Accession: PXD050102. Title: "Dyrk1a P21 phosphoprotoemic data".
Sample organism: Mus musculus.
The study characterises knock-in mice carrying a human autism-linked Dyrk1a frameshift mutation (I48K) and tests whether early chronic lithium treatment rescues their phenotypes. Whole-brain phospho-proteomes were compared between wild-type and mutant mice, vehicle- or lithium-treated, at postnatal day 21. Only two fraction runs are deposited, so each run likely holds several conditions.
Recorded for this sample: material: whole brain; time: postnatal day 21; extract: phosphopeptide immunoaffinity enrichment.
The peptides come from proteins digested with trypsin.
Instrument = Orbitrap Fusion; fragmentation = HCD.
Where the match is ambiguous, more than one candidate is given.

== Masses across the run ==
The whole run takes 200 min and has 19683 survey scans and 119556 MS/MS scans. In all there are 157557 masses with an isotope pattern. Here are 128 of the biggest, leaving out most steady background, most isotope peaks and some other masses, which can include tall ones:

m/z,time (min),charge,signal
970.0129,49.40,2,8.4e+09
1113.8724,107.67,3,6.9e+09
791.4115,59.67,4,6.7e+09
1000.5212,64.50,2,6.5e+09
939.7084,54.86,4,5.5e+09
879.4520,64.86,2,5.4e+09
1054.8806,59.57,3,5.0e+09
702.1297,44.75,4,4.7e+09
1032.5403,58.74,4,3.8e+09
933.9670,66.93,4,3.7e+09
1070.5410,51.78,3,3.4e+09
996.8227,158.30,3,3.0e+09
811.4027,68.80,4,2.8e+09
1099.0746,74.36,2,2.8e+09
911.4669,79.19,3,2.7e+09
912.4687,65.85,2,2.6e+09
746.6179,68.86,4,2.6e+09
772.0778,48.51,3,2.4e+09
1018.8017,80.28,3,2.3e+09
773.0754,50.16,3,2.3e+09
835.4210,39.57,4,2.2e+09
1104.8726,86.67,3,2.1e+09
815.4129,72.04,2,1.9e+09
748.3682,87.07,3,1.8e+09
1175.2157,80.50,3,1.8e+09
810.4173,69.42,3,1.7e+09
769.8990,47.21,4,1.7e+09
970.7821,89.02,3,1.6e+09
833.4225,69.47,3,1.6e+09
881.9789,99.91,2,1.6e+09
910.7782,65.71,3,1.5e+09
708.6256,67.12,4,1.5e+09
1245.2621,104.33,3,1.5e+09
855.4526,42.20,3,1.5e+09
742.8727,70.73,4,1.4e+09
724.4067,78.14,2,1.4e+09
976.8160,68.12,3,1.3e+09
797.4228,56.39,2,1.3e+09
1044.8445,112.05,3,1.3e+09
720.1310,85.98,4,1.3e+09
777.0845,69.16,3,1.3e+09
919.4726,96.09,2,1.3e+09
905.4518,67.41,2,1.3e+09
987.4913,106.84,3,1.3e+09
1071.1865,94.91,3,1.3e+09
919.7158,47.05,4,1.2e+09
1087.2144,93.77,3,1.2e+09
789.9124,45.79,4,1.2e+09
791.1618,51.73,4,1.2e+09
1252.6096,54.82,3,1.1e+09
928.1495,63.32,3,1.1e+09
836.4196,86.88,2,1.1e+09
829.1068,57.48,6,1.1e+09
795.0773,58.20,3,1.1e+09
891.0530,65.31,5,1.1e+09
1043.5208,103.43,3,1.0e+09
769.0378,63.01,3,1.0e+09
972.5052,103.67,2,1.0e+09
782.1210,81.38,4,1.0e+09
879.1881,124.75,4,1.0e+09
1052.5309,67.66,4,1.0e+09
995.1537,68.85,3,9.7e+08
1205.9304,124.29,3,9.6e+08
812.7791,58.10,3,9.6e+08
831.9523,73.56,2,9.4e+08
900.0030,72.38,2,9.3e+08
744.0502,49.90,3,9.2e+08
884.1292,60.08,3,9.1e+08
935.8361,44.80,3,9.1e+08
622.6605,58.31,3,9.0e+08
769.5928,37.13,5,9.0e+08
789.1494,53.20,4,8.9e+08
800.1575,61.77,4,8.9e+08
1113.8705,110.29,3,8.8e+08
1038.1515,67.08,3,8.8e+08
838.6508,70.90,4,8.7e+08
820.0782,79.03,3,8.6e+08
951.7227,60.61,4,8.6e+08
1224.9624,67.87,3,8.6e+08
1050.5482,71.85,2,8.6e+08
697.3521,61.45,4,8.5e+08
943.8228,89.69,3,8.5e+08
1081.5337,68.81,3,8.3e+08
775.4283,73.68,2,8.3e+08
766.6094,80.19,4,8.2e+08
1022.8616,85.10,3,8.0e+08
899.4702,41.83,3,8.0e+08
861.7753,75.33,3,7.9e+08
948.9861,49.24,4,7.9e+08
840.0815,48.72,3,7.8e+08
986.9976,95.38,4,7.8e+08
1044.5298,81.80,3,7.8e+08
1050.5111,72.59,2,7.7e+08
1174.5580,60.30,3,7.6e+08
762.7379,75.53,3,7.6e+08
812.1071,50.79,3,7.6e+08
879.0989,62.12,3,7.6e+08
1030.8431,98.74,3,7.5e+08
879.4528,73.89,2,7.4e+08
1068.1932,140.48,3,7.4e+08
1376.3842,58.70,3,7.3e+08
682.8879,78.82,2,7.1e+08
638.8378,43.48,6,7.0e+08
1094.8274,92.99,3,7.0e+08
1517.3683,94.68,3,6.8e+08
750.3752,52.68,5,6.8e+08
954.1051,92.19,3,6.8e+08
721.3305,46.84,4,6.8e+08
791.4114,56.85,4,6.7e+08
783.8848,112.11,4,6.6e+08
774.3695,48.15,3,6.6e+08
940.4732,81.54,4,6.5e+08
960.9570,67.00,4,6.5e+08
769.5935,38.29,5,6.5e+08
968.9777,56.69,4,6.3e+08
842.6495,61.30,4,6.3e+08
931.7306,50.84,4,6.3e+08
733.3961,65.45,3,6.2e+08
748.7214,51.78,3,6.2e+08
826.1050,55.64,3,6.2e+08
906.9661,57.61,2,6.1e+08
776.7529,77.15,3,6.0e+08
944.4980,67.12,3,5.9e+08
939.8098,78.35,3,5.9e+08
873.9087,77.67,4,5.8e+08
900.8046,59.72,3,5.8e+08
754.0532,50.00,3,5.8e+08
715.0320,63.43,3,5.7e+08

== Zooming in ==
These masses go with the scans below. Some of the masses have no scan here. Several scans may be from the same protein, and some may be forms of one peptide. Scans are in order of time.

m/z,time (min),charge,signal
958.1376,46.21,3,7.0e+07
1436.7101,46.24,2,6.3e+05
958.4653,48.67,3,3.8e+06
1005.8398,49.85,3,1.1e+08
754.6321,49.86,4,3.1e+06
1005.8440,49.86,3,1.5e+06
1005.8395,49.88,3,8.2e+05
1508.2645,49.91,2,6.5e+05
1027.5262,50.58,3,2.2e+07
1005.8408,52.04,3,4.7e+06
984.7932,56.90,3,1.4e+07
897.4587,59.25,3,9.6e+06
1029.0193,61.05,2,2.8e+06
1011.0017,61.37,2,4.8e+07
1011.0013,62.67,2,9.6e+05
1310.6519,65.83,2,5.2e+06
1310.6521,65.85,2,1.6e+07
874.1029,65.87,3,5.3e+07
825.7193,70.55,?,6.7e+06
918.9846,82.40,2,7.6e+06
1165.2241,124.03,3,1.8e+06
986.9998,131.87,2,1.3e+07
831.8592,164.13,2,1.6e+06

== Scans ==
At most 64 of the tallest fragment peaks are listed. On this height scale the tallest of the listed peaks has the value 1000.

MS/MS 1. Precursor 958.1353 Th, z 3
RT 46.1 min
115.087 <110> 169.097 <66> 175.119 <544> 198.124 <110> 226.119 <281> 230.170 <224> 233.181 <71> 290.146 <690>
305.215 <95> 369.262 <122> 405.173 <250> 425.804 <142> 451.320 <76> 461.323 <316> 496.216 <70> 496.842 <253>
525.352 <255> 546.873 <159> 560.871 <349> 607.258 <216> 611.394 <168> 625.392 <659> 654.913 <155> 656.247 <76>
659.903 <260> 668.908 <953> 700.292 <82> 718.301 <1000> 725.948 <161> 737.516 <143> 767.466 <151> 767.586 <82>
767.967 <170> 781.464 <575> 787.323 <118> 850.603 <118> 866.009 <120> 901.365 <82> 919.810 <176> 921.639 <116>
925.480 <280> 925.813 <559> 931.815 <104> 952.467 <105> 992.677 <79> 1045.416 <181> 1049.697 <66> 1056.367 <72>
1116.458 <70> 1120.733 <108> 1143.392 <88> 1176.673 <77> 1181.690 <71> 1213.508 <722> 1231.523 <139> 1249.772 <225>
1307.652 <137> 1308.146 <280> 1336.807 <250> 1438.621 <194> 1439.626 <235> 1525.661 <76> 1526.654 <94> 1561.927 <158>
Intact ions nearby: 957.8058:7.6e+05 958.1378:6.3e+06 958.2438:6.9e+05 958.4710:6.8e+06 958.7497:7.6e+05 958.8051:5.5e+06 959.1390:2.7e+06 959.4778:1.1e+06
Proposed sequence: [TMTpro]-K[TMTpro]LAAGAESPQPASGNS[Phospho]PSEDDR
Conf.: very high
Peak labels: internal-PA 169.097, y1 175.119, internal-PQ-CO 198.124, internal-PQ 226.119, y2 290.146, cleaved tag 305.215, b1(2+) 369.262, y3 405.173, b2(2+) 425.804, b3(2+) 461.323, b4(2+) 496.842, b5(2+) 525.352, b6(2+) 560.871, y12-H3PO4(2+) 607.258, b7(2+) 625.392, y12(2+) 656.247, b8-H2O(2+) 659.903, b8(2+) 668.908, y6-H2O 700.292, y6 718.301, b1 737.516, b10(2+) 781.464, y7-H3PO4 787.323, b2 850.603, y8-H3PO4 901.365, b3 921.639, parent-H3PO4(3+) 925.480, parent-H3PO4(3+) iso1 925.813, parent-NH3(3+) 952.467, b4 992.677, y10-H3PO4 1045.416, b5 1049.697, y9 1056.367, y11-H3PO4 1116.458, b6 1120.733, y10 1143.392, y12-H3PO4 1213.508, b7 1249.772, b8 1336.807, y14-H3PO4 1438.621, y14-H3PO4 iso1 1439.626, y15-H3PO4 1525.661, y15-H3PO4 iso1 1526.654, b10 1561.927

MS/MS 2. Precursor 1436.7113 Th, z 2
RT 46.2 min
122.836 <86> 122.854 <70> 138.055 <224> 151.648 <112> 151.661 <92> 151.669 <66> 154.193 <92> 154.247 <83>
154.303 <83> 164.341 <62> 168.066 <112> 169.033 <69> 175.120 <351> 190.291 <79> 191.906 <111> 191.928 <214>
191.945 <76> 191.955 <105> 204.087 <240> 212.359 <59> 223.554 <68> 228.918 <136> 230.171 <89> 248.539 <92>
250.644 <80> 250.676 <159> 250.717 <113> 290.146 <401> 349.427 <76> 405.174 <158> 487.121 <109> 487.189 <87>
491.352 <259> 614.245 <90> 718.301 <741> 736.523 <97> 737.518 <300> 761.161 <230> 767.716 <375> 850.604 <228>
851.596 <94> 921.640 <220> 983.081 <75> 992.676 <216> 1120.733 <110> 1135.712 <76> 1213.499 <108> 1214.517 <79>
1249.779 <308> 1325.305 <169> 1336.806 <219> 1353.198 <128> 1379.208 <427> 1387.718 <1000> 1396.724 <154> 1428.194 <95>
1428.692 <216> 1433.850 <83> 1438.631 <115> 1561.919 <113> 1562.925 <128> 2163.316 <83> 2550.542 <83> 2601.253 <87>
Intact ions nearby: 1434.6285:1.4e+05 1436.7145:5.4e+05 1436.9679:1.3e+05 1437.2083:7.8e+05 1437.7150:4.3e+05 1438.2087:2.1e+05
The same neutral mass as scan 1, at another charge and at about the same time. The peaks in common include scan 1's b6, b7, b8, b10, y1, y2, y3 and y6.
Proposed sequence: [TMTpro]-K[TMTpro]LAAGAESPQPASGNS[Phospho]PSEDDR
Conf.: high
Not ruled out: [TMTpro]-K[TMTpro]LAAGAESPQPAS[Phospho]GNSPSEDDR (very low)
The doubt is over which residue is modified.
Peak labels (top candidate): y1 175.120, y2 290.146, y3 405.174, y6 718.301, b1 737.518, b2 850.604, b3 921.640, b4 992.676, b6 1120.733, y12-H3PO4 1213.499, b7 1249.779, b8 1336.806, parent-H3PO4(2+) 1387.718, parent-NH3(2+) 1428.194, parent-NH3(2+) iso1 1428.692, b9 1433.850, y14-H3PO4 1438.631, b10 1561.919, b10 iso1 1562.925

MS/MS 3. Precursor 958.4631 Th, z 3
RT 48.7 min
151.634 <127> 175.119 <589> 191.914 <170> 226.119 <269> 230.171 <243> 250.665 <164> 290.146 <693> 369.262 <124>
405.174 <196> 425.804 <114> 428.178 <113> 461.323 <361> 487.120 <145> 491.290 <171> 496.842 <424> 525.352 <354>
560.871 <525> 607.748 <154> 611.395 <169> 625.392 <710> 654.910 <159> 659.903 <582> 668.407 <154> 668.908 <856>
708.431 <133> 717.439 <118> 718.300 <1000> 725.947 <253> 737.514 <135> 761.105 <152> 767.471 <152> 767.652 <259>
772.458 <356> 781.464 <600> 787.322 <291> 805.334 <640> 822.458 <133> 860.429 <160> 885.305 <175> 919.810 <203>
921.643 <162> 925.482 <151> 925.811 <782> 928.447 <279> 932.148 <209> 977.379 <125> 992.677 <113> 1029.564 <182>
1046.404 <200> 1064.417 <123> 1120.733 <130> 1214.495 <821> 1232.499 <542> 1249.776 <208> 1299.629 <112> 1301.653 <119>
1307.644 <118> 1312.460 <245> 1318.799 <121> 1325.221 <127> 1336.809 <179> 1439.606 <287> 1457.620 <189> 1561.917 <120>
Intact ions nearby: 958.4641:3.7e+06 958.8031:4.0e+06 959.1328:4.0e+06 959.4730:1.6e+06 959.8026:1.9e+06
Relative to scan 2, this peptide measures about 0.96 Da heavier. Shared peaks include that scan's b6, b7, b8, b10, y1, y2, y3 and y6.
Proposed sequence: [TMTpro]-K[TMTpro]LAAGAESPQPAS[Phospho]GN[Deamidated]SPSEDDR
Conf.: high
Peak labels: y1 175.119, internal-PQ 226.119, y2 290.146, b1(2+) 369.262, y3 405.174, b2(2+) 425.804, b3(2+) 461.323, b4(2+) 496.842, b5(2+) 525.352, b6(2+) 560.871, y12-H3PO4(2+) 607.748, b7(2+) 625.392, b8-H2O(2+) 659.903, b8(2+) 668.908, b9-H2O(2+) 708.431, b9(2+) 717.439, y6 718.300, b1 737.514, b10-H2O(2+) 772.458, b10(2+) 781.464, y7-H2O 787.322, y7 805.334, b3 921.643, parent-H3PO4(3+) 925.811, y9 977.379, b4 992.677, b16-H3PO4(2+) 1029.564, y10-H3PO4 1046.404, b6 1120.733, y12-H3PO4 1214.495, b7 1249.776, y12 1312.460, b8-H2O 1318.799, b8 1336.809, y14-H3PO4 1439.606, b10 1561.917

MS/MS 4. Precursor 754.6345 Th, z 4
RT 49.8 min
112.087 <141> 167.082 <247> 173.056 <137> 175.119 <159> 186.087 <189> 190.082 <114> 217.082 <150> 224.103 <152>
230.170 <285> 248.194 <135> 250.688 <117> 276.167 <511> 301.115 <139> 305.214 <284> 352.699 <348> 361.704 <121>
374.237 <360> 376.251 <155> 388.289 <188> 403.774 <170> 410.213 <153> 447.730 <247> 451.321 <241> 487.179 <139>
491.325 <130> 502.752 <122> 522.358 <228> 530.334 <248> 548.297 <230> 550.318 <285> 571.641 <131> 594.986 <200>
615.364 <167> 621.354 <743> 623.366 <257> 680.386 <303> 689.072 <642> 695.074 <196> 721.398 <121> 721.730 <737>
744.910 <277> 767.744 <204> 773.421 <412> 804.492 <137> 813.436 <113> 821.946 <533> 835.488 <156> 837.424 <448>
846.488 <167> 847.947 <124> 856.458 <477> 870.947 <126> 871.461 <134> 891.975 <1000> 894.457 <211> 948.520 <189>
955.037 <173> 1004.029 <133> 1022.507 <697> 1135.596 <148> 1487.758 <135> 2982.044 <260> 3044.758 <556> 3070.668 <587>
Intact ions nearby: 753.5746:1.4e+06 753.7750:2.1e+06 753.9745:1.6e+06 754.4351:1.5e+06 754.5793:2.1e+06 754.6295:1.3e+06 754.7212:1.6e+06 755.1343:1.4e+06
Proposed sequence: [TMTpro]-ASSATDGQLAS[Phospho]PGENGEVRPGQAK[TMTpro]
Conf.: very high
Peak labels: imm R-NH3 112.087, internal-DG 173.056, internal-GQ 186.087, internal-TD 217.082, internal-DGQ 301.115, cleaved tag 305.214, b1 376.251, y1 451.321, y2 522.358, y7(2+) 530.334, y13(3+) 548.297, b3 550.318, b4 621.354, y9(2+) 623.366, y10(2+) 680.386, y11(2+) 744.910, y12(2+) 773.421, y5 804.492, y13-NH3(2+) 813.436, y13(2+) 821.946, b6 837.424, y14-H3PO4(2+) 856.458, y15-H3PO4(2+) 891.975, b7 894.457, y16-H3PO4(2+) 948.520, b8 1022.507, b9 1135.596

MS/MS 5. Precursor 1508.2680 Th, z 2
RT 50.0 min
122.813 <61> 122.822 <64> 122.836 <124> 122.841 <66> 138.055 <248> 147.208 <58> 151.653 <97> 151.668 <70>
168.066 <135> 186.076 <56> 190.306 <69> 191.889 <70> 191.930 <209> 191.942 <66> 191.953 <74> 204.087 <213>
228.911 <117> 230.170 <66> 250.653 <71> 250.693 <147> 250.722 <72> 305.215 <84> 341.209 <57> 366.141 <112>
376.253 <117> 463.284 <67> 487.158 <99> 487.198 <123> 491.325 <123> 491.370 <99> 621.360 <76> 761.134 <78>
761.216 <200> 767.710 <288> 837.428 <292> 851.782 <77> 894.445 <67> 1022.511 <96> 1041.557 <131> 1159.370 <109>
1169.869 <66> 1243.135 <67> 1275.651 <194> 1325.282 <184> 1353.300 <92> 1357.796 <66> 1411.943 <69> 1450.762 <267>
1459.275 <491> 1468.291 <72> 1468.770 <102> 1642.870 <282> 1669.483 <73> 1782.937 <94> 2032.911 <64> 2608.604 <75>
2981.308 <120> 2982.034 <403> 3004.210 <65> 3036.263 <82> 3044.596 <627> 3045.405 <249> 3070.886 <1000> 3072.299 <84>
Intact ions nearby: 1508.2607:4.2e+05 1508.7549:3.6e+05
Same neutral mass as scan 4, in a different charge state and at about the same time. Shared peaks include that scan's b1, b4, b6, b7 and b8.
Proposed sequence: [TMTpro]-ASSATDGQLAS[Phospho]PGENGEVRPGQAK[TMTpro]
Conf.: high
Peak labels: cleaved tag 305.215, b1 376.253, b2 463.284, b4 621.360, b6 837.428, b7 894.445, b8 1022.511, b11-H3PO4 1275.651, parent-H3PO4(2+) 1459.275, y13 1642.870, y15-H3PO4 1782.937

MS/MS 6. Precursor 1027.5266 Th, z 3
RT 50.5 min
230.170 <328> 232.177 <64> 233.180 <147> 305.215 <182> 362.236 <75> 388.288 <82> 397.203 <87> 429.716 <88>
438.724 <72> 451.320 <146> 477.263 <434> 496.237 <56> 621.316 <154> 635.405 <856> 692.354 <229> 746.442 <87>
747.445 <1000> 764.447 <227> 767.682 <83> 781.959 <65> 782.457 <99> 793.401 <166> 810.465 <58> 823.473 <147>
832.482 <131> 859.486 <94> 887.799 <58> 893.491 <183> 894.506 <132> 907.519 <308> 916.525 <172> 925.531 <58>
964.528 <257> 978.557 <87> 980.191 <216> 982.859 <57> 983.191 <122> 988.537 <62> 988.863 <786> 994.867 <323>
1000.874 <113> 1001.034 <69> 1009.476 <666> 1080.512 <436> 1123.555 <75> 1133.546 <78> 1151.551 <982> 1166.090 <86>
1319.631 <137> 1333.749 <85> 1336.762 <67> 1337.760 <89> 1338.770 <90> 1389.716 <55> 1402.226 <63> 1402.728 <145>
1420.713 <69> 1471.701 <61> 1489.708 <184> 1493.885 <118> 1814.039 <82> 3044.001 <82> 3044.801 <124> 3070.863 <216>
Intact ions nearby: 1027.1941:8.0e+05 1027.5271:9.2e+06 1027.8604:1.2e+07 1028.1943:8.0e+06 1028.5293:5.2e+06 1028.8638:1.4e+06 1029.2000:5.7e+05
Proposed sequence: [TMTpro]-TRWLHSGRGDDASEEGQNGSSPK[TMTpro] as its M+1 isotope
Conf.: very low
Not ruled out: [TMTpro]-SRFY[Phospho]AAEVTSALMFLHQHGVIYR (very low)
Peak labels (top candidate): cleaved tag 305.215, y1 451.320, y3 635.405, b11(2+) 793.401, y6 893.491, y10-NH3 1319.631, b9-H2O 1337.760, b9-H2O iso1 1338.770

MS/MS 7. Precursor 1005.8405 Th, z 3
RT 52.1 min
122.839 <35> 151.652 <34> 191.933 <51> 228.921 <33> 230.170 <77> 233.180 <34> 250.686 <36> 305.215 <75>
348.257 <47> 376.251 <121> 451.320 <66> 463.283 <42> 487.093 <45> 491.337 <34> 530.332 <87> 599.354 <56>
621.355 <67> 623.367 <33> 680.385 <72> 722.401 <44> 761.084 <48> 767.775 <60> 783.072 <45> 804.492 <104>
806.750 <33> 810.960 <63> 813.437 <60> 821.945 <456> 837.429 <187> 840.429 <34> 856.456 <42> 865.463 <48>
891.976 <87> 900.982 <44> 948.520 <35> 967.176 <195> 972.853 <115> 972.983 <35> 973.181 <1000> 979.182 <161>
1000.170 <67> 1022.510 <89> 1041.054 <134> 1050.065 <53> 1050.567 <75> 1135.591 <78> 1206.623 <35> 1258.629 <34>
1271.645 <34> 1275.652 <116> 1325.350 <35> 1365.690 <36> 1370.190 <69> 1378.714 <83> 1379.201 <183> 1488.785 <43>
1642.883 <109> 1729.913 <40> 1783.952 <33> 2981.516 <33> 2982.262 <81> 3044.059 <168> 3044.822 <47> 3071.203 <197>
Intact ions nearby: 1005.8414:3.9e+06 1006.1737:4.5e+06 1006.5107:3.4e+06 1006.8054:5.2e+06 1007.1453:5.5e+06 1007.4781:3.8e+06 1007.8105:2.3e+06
The same neutral mass as scan 4, in a different charge state, but 2 min later. Recurring here: that scan's b8, b9, y1, y5, y7(2+), y9(2+), y10(2+) and y13(2+).
Proposed sequence: [TMTpro]-ASSATDGQLAS[Phospho]PGENGEVRPGQAK[TMTpro]
Conf.: very high
Peak labels: cleaved tag 305.215, a1 348.257, b1 376.251, y1 451.320, b2 463.283, y7(2+) 530.332, b4 621.355, y9(2+) 623.367, y10(2+) 680.385, b5 722.401, y5 804.492, y13-NH3(2+) 813.437, y13(2+) 821.945, b6 837.429, y14-H3PO4(2+) 856.456, y15-H3PO4(2+) 891.976, y16-H3PO4(2+) 948.520, parent-H3PO4(3+) 973.181, parent-NH3(3+) 1000.170, b8 1022.510, y18-H3PO4(2+) 1041.054, b9 1135.591, b10 1206.623, y23-H3PO4(2+) 1271.645, b11-H3PO4 1275.652, y13 1642.883

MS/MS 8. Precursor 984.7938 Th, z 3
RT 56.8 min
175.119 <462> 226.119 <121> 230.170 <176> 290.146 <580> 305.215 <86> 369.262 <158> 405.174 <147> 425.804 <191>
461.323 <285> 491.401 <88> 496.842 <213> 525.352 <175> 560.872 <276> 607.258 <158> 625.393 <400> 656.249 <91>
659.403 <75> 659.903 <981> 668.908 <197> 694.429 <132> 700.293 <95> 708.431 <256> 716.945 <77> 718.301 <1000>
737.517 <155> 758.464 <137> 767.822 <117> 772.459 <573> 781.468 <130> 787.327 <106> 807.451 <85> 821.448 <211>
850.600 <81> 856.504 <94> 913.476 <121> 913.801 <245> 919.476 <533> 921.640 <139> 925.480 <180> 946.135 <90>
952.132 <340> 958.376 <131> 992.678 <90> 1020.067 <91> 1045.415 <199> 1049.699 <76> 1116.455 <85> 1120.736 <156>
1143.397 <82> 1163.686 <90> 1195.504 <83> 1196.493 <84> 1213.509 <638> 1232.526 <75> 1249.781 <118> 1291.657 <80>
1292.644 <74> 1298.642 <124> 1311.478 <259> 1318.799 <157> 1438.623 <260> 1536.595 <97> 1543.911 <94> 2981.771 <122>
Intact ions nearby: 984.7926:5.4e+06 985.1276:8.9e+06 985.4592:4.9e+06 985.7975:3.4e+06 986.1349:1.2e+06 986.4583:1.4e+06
Compared with scan 2, the neutral mass is about 79.95 Da heavier. The peaks in common include scan 2's b3, b4, b6, b7, y1, y2, y3 and y6.
Proposed sequence: [TMTpro]-K[TMTpro]LAAGAES[Phospho]PQPASGNS[Phospho]PSEDDR
Conf.: very high
Peak labels: y1 175.119, internal-PQ 226.119, y2 290.146, cleaved tag 305.215, b1(2+) 369.262, y3 405.174, b2(2+) 425.804, b3(2+) 461.323, b4(2+) 496.842, b5(2+) 525.352, b6(2+) 560.872, y12-H3PO4(2+) 607.258, b7(2+) 625.393, y12(2+) 656.249, b8-H3PO4(2+) 659.903, y6-H2O 700.293, b9-H3PO4(2+) 708.431, y6 718.301, b1 737.517, b10-H3PO4(2+) 772.459, y7-H3PO4 787.327, b10(2+) 821.448, b2 850.600, b12-H3PO4(2+) 856.504, b3 921.640, parent-H3PO4(3+) 952.132, b4 992.678, y10-H3PO4 1045.415, b5 1049.699, y11-H3PO4 1116.455, b6 1120.736, y10 1143.397, y12-H3PO4 1213.509, b7 1249.781, y12 1311.478, b8-H3PO4 1318.799, y14-H3PO4 1438.623, y14 1536.595, b10-H3PO4 1543.911

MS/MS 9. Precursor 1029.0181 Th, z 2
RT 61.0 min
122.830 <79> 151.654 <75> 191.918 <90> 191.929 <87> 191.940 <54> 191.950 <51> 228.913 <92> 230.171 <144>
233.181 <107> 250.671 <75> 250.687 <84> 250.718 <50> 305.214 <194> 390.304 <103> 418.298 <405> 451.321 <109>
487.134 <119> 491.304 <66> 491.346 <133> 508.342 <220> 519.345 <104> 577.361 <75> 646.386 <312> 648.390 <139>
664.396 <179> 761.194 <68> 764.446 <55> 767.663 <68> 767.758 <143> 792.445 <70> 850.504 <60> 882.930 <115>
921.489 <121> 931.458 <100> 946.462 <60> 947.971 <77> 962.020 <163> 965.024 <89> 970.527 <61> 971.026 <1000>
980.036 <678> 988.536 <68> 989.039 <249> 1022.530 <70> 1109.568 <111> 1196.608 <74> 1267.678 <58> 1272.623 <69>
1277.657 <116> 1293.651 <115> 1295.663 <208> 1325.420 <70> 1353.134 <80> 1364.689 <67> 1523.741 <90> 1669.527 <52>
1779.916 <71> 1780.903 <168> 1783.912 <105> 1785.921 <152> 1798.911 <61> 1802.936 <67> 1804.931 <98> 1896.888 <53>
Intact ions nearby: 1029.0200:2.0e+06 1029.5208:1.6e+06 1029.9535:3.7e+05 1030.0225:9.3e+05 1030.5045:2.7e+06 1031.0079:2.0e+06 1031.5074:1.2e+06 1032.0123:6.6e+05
Proposed sequence: [TMTpro]-LTEGSETSSVSS[Phospho]GK[TMTpro]
Conf.: high
Not ruled out: [TMTpro]-LTEGSETSSVS[Phospho]SGK[TMTpro] (very low)
The doubt is over which residue is modified.
Peak labels (top candidate): cleaved tag 305.214, a1 390.304, b1 418.298, y1 451.321, a2 491.346, y2 508.342, b2 519.345, y3-H3PO4 577.361, b3 648.390, y4-H3PO4 664.396, a5 764.446, b5 792.445, y6-H3PO4 850.504, b6 921.489, y6-NH3 931.458, parent-H3PO4(2+) 980.036, b7 1022.530, b8 1109.568, b9 1196.608, a10 1267.678, b10-H2O 1277.657, b10 1295.663, b11-H2O 1364.689

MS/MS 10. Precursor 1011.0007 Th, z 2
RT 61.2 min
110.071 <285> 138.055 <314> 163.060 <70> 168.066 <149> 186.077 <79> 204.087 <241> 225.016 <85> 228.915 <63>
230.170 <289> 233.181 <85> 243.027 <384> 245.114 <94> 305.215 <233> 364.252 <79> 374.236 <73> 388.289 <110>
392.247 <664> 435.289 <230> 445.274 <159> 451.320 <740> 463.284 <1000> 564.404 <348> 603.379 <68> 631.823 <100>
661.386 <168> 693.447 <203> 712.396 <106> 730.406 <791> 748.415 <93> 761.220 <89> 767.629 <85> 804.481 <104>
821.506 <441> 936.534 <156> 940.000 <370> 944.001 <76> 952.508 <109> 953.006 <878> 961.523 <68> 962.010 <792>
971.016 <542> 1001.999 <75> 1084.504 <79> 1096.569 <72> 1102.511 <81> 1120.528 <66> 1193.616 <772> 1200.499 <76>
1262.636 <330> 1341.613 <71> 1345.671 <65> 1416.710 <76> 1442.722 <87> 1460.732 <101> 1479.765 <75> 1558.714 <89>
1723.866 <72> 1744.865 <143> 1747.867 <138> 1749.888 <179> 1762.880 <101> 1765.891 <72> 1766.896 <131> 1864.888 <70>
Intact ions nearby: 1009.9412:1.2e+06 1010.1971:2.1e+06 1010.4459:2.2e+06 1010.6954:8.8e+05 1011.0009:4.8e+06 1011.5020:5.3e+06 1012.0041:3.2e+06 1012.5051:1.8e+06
Proposed sequence: [TMTpro]-SAPTS[Phospho]PC[Carbamidomethyl]DQELK[TMTpro]
Conf.: very high
Peak labels: cleaved tag 305.215, a1 364.252, b1 392.247, a2 435.289, b2-H2O 445.274, y1 451.320, b2 463.284, y2 564.404, y8-H3PO4(2+) 631.823, b4 661.386, y3 693.447, b5-H3PO4 730.406, y4-NH3 804.481, y4 821.506, y5 936.534, parent-H3PO4(2+) 962.010, parent-H2O(2+) 1001.999, y6 1096.569, b8-H3PO4 1102.511, y7 1193.616, b8 1200.499, y8-H3PO4 1262.636, y10-H3PO4 1460.732, y10 1558.714

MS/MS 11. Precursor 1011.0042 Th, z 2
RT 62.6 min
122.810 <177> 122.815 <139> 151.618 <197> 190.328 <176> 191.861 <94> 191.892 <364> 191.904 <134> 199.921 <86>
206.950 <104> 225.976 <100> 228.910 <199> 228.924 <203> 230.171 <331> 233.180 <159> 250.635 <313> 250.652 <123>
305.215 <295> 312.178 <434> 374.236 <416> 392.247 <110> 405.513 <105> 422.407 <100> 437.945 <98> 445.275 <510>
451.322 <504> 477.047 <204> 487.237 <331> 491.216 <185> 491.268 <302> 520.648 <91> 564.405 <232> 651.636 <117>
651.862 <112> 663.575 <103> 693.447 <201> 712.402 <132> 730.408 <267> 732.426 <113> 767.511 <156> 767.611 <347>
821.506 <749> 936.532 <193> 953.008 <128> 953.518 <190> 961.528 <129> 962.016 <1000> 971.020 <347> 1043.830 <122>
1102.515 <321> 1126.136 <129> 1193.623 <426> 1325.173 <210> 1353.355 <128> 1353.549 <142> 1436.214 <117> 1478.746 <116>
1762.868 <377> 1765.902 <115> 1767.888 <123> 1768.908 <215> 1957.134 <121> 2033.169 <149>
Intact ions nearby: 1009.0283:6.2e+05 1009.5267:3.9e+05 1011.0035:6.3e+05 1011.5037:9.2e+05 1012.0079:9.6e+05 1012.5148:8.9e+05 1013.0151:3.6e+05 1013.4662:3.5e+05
The same precursor as scan 10. A modification may sit on another residue here, which would move the fragments between the two sites. Recurring here: that scan's y1, y2, y3, y4, y5 and y7.
Proposed sequence: [TMTpro]-S[Phospho]APTSPC[Carbamidomethyl]DQELK[TMTpro]
Conf.: high
Not ruled out: [TMTpro]-SAPTS[Phospho]PC[Carbamidomethyl]DQELK[TMTpro] (very low)
The doubt is over which residue is modified.
Peak labels (top candidate): cleaved tag 305.215, b2-H3PO4 445.275, y1 451.322, y2 564.405, y3 693.447, b5-H3PO4 730.408, y4 821.506, y5 936.532, parent-H3PO4(2+) 962.016, b8-H3PO4 1102.515, y7 1193.623, y10 1478.746

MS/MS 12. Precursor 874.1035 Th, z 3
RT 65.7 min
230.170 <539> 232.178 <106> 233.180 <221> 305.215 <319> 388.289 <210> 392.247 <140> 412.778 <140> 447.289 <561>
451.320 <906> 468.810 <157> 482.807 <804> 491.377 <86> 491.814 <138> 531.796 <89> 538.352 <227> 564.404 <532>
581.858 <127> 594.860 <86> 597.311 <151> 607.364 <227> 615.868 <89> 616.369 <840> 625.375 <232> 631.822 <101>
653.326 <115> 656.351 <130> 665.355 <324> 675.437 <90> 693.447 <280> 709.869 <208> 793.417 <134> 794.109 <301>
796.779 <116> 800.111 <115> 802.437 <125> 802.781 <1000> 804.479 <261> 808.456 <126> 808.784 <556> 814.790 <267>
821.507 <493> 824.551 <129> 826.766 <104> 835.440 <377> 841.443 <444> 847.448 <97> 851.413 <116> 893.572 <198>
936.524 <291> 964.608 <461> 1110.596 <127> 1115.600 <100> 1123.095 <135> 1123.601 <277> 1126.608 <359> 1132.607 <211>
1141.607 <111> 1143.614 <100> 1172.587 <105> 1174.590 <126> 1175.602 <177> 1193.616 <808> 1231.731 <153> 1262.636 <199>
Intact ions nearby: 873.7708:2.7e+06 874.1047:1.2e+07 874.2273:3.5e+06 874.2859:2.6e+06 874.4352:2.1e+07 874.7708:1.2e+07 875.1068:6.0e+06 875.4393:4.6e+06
Relative to scan 11, this peptide measures about 599.29 Da heavier. Recurring here: that scan's y1, y2, y3, y4, y5 and y7.
Proposed sequence: [TMTpro]-SK[TMTpro]S[Phospho]APTS[Phospho]PC[Carbamidomethyl]DQELK[TMTpro]
Conf.: very high
Peak labels: cleaved tag 305.215, b1 392.247, b2(2+) 412.778, b3-H3PO4(2+) 447.289, y1 451.320, b4-H3PO4(2+) 482.807, b4(2+) 531.796, y2 564.404, b6-H3PO4(2+) 581.858, y7(2+) 597.311, y8-H3PO4(2+) 631.822, b7-H3PO4(2+) 665.355, y3-H2O 675.437, y3 693.447, y4-NH3 804.479, y4 821.507, b2 824.551, parent-H3PO4(3+) 841.443, b10-H3PO4(2+) 851.413, b3-H3PO4 893.572, y5 936.524, b4-H3PO4 964.608, y7-H2O 1175.602, y7 1193.616, y8-H3PO4 1262.636

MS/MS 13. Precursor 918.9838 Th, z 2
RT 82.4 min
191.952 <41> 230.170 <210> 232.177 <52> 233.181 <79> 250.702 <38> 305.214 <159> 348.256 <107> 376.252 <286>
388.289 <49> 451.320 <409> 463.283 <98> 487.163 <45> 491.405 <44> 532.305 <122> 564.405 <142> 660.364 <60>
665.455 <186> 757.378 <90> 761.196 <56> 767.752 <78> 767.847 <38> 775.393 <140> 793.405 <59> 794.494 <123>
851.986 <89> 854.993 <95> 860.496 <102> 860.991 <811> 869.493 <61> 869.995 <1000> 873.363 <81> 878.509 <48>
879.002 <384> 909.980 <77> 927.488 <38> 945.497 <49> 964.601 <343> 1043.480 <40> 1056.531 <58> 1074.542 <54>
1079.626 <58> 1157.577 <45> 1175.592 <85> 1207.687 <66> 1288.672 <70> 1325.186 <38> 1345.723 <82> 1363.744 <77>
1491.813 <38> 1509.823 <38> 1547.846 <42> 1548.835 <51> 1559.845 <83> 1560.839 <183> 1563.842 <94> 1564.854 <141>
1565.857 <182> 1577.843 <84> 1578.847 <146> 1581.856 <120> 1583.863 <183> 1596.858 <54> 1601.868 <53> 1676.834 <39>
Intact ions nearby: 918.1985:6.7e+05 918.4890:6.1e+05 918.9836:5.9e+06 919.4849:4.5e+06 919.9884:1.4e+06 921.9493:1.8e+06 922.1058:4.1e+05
Proposed sequence: [TMTpro]-ASS[Phospho]QDGLETLK[TMTpro]
Conf.: very high
Peak labels: cleaved tag 305.214, a1 348.256, b1 376.252, y1 451.320, b2 463.283, b3-H3PO4 532.305, y2 564.405, b4-H3PO4 660.364, y3 665.455, b5-H3PO4 775.393, y4 794.494, parent-H3PO4(2+) 869.995, b5 873.363, parent-H2O(2+) 909.980, b7-H3PO4 945.497, y6 964.601, b7 1043.480, b8-H3PO4 1074.542, y7 1079.626, b9-H3PO4 1175.592, y8 1207.687, b10-H3PO4 1288.672, y10-H3PO4 1363.744

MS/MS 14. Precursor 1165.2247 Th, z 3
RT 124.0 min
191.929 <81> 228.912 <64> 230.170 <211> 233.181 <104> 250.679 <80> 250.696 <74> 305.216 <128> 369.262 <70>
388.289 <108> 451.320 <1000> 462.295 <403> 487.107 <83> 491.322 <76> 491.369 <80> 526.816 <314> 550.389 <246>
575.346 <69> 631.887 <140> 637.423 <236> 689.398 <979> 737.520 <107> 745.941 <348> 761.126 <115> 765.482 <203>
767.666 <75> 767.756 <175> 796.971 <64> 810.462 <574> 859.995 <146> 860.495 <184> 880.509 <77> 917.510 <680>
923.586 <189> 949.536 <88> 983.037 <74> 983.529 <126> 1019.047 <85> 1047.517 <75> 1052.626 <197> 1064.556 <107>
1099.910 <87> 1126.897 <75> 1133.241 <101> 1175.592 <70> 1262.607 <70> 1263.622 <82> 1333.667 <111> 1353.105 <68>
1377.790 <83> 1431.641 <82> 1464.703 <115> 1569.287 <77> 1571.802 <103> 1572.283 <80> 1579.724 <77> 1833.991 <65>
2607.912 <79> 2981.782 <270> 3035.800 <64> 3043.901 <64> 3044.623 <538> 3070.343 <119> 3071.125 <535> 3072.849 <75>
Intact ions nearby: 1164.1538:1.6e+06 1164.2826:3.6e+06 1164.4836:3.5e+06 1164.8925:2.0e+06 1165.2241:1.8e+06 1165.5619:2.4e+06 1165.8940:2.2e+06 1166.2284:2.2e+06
Proposed sequence: [TMTpro]-K[TMTpro]ADEPLDLEVDMAS[Phospho]EDS[Phospho]DQSVK[TMTpro]
Conf.: very high
Peak labels: cleaved tag 305.216, b1(2+) 369.262, y1 451.320, b3(2+) 462.295, b4(2+) 526.816, y2 550.389, b5(2+) 575.346, b6(2+) 631.887, y3 637.423, b7(2+) 689.398, b1 737.520, b8(2+) 745.941, y4 765.482, b9(2+) 810.462, b10(2+) 859.995, b10(2+) iso1 860.495, y5 880.509, b11(2+) 917.510, b3 923.586, y6-H3PO4 949.536, b12(2+) 983.037, y6 1047.517, b4 1052.626, y7-H3PO4 1064.556, b7 1377.790, y10-H3PO4 1431.641

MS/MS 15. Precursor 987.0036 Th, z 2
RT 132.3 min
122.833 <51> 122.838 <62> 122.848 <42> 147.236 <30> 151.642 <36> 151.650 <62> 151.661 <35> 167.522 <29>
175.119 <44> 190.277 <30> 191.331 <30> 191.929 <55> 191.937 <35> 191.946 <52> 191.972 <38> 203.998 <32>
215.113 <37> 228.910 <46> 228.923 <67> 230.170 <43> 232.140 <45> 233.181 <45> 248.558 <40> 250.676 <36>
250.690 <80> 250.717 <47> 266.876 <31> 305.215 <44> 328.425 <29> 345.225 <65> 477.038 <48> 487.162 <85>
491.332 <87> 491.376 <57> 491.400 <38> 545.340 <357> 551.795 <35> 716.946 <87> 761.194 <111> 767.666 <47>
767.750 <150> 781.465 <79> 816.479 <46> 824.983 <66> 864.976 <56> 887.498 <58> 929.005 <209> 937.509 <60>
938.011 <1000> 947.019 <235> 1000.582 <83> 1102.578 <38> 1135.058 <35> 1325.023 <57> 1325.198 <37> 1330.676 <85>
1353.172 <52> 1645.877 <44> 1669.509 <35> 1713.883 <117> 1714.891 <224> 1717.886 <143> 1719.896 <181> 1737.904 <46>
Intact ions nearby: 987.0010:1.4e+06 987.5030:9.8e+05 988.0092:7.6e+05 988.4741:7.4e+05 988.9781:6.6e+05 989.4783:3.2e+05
Proposed sequence: [Acetyl]-S[Phospho]DSEK[TMTpro]LNLDSIIGR
Conf.: high
Not ruled out: [Acetyl]-SDS[Phospho]EK[TMTpro]LNLDSIIGR (very low)
The doubt is over which residue is modified.
Peak labels (top candidate): y1 175.119, y2-NH3 215.113, y2 232.140, cleaved tag 305.215, y3 345.225, y5 545.340, b7-H3PO4(2+) 551.795, y10(2+) 716.946, y11(2+) 781.465, y12(2+) 824.983, y8 887.498, parent-H3PO4(2+) 938.011, y9 1000.582, b7-H3PO4 1102.578, b9-H3PO4 1330.676

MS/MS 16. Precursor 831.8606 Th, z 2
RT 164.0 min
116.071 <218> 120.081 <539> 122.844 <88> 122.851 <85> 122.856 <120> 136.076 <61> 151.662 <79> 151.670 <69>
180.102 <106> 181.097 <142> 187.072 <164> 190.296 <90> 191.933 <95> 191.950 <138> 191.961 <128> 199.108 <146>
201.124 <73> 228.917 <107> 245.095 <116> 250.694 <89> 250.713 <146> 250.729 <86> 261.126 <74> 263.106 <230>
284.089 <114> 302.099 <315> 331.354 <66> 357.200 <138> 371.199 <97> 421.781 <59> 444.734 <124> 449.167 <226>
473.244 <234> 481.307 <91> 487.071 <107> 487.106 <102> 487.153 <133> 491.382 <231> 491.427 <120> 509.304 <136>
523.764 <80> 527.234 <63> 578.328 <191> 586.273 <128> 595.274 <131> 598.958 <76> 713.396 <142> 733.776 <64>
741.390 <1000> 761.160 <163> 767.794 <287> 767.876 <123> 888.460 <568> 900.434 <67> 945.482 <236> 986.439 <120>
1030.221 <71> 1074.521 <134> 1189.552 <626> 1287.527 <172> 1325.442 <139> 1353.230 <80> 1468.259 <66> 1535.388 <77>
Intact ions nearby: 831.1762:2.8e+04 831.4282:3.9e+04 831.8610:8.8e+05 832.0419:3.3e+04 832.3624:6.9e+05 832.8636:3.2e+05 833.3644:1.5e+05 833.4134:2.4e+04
Proposed sequence: [TMTpro]-GFS[Phospho]YFGEDLM[Oxidation]P
Conf.: very high
Peak labels: y1 116.071, imm F 120.081, imm Y 136.076, internal-GE 187.072, y2-CH4SO 199.108, y2-H2O 245.095, internal-LM[Oxidation] 261.126, y2 263.106, internal-GED-H2O 284.089, internal-GED 302.099, internal-FGED 449.167, a2 481.307, b2 509.304, b3-H3PO4 578.328, b4-H3PO4 741.390, b5-H3PO4 888.460, b6-H3PO4 945.482, b5 986.439, b7-H3PO4 1074.521, b8-H3PO4 1189.552, b8 1287.527

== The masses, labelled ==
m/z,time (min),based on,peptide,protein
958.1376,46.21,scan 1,[TMTpro]-K[TMTpro]LAAGAESPQPASGNS[Phospho]PSEDDR,Prkce
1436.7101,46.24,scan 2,[TMTpro]-K[TMTpro]LAAGAESPQPASGNS[Phospho]PSEDDR (site uncertain),Prkce
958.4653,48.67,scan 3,[TMTpro]-K[TMTpro]LAAGAESPQPAS[Phospho]GN[Deamidated]SPSEDDR,Prkce
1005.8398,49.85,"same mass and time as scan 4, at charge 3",[TMTpro]-ASSATDGQLAS[Phospho]PGENGEVRPGQAK[TMTpro],Prkce
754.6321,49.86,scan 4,[TMTpro]-ASSATDGQLAS[Phospho]PGENGEVRPGQAK[TMTpro],Prkce
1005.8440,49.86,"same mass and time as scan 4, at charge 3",[TMTpro]-ASSATDGQLAS[Phospho]PGENGEVRPGQAK[TMTpro],Prkce
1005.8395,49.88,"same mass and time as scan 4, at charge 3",[TMTpro]-ASSATDGQLAS[Phospho]PGENGEVRPGQAK[TMTpro],Prkce
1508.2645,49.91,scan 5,[TMTpro]-ASSATDGQLAS[Phospho]PGENGEVRPGQAK[TMTpro],Prkce
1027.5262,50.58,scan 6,[TMTpro]-TRWLHSGRGDDASEEGQNGSSPK[TMTpro] as its M+1 isotope (only a guess),-
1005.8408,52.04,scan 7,[TMTpro]-ASSATDGQLAS[Phospho]PGENGEVRPGQAK[TMTpro],Prkce
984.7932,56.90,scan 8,[TMTpro]-K[TMTpro]LAAGAES[Phospho]PQPASGNS[Phospho]PSEDDR,Prkce
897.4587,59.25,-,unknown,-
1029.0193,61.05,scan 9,[TMTpro]-LTEGSETSSVSS[Phospho]GK[TMTpro] (site uncertain),Mdm1
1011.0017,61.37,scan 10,[TMTpro]-SAPTS[Phospho]PC[Carbamidomethyl]DQELK[TMTpro],Prkce
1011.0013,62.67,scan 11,[TMTpro]-S[Phospho]APTSPC[Carbamidomethyl]DQELK[TMTpro] (site uncertain),Prkce
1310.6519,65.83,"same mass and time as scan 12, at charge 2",[TMTpro]-SK[TMTpro]S[Phospho]APTS[Phospho]PC[Carbamidomethyl]DQELK[TMTpro],Prkce
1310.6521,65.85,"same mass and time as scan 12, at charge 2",[TMTpro]-SK[TMTpro]S[Phospho]APTS[Phospho]PC[Carbamidomethyl]DQELK[TMTpro],Prkce
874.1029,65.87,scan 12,[TMTpro]-SK[TMTpro]S[Phospho]APTS[Phospho]PC[Carbamidomethyl]DQELK[TMTpro],Prkce
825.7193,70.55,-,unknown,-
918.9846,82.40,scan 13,[TMTpro]-ASS[Phospho]QDGLETLK[TMTpro],Mdm1
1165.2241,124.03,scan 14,[TMTpro]-K[TMTpro]ADEPLDLEVDMAS[Phospho]EDS[Phospho]DQSVK[TMTpro],Mdm1
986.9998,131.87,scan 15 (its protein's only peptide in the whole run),[Acetyl]-S[Phospho]DSEK[TMTpro]LNLDSIIGR (site uncertain),Ppp1ca (rests on one peptide)
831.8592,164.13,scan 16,[TMTpro]-GFS[Phospho]YFGEDLM[Oxidation]P,Prkce

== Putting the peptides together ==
- Scans 1, 2, 3, 4, 5, 7, 8, 10, 11, 12 and 16: 5 peptides of Protein kinase C epsilon type (Prkce, P16054). These scans cover residues 322-357, 378-401 and 727-737 of its 737 residues.
- Scans 9, 13 and 14: 3 peptides of Nuclear protein MDM1 (Mdm1, Q9D067). These scans cover residues 271-292, 493-506 and 554-564 of its 708 residues.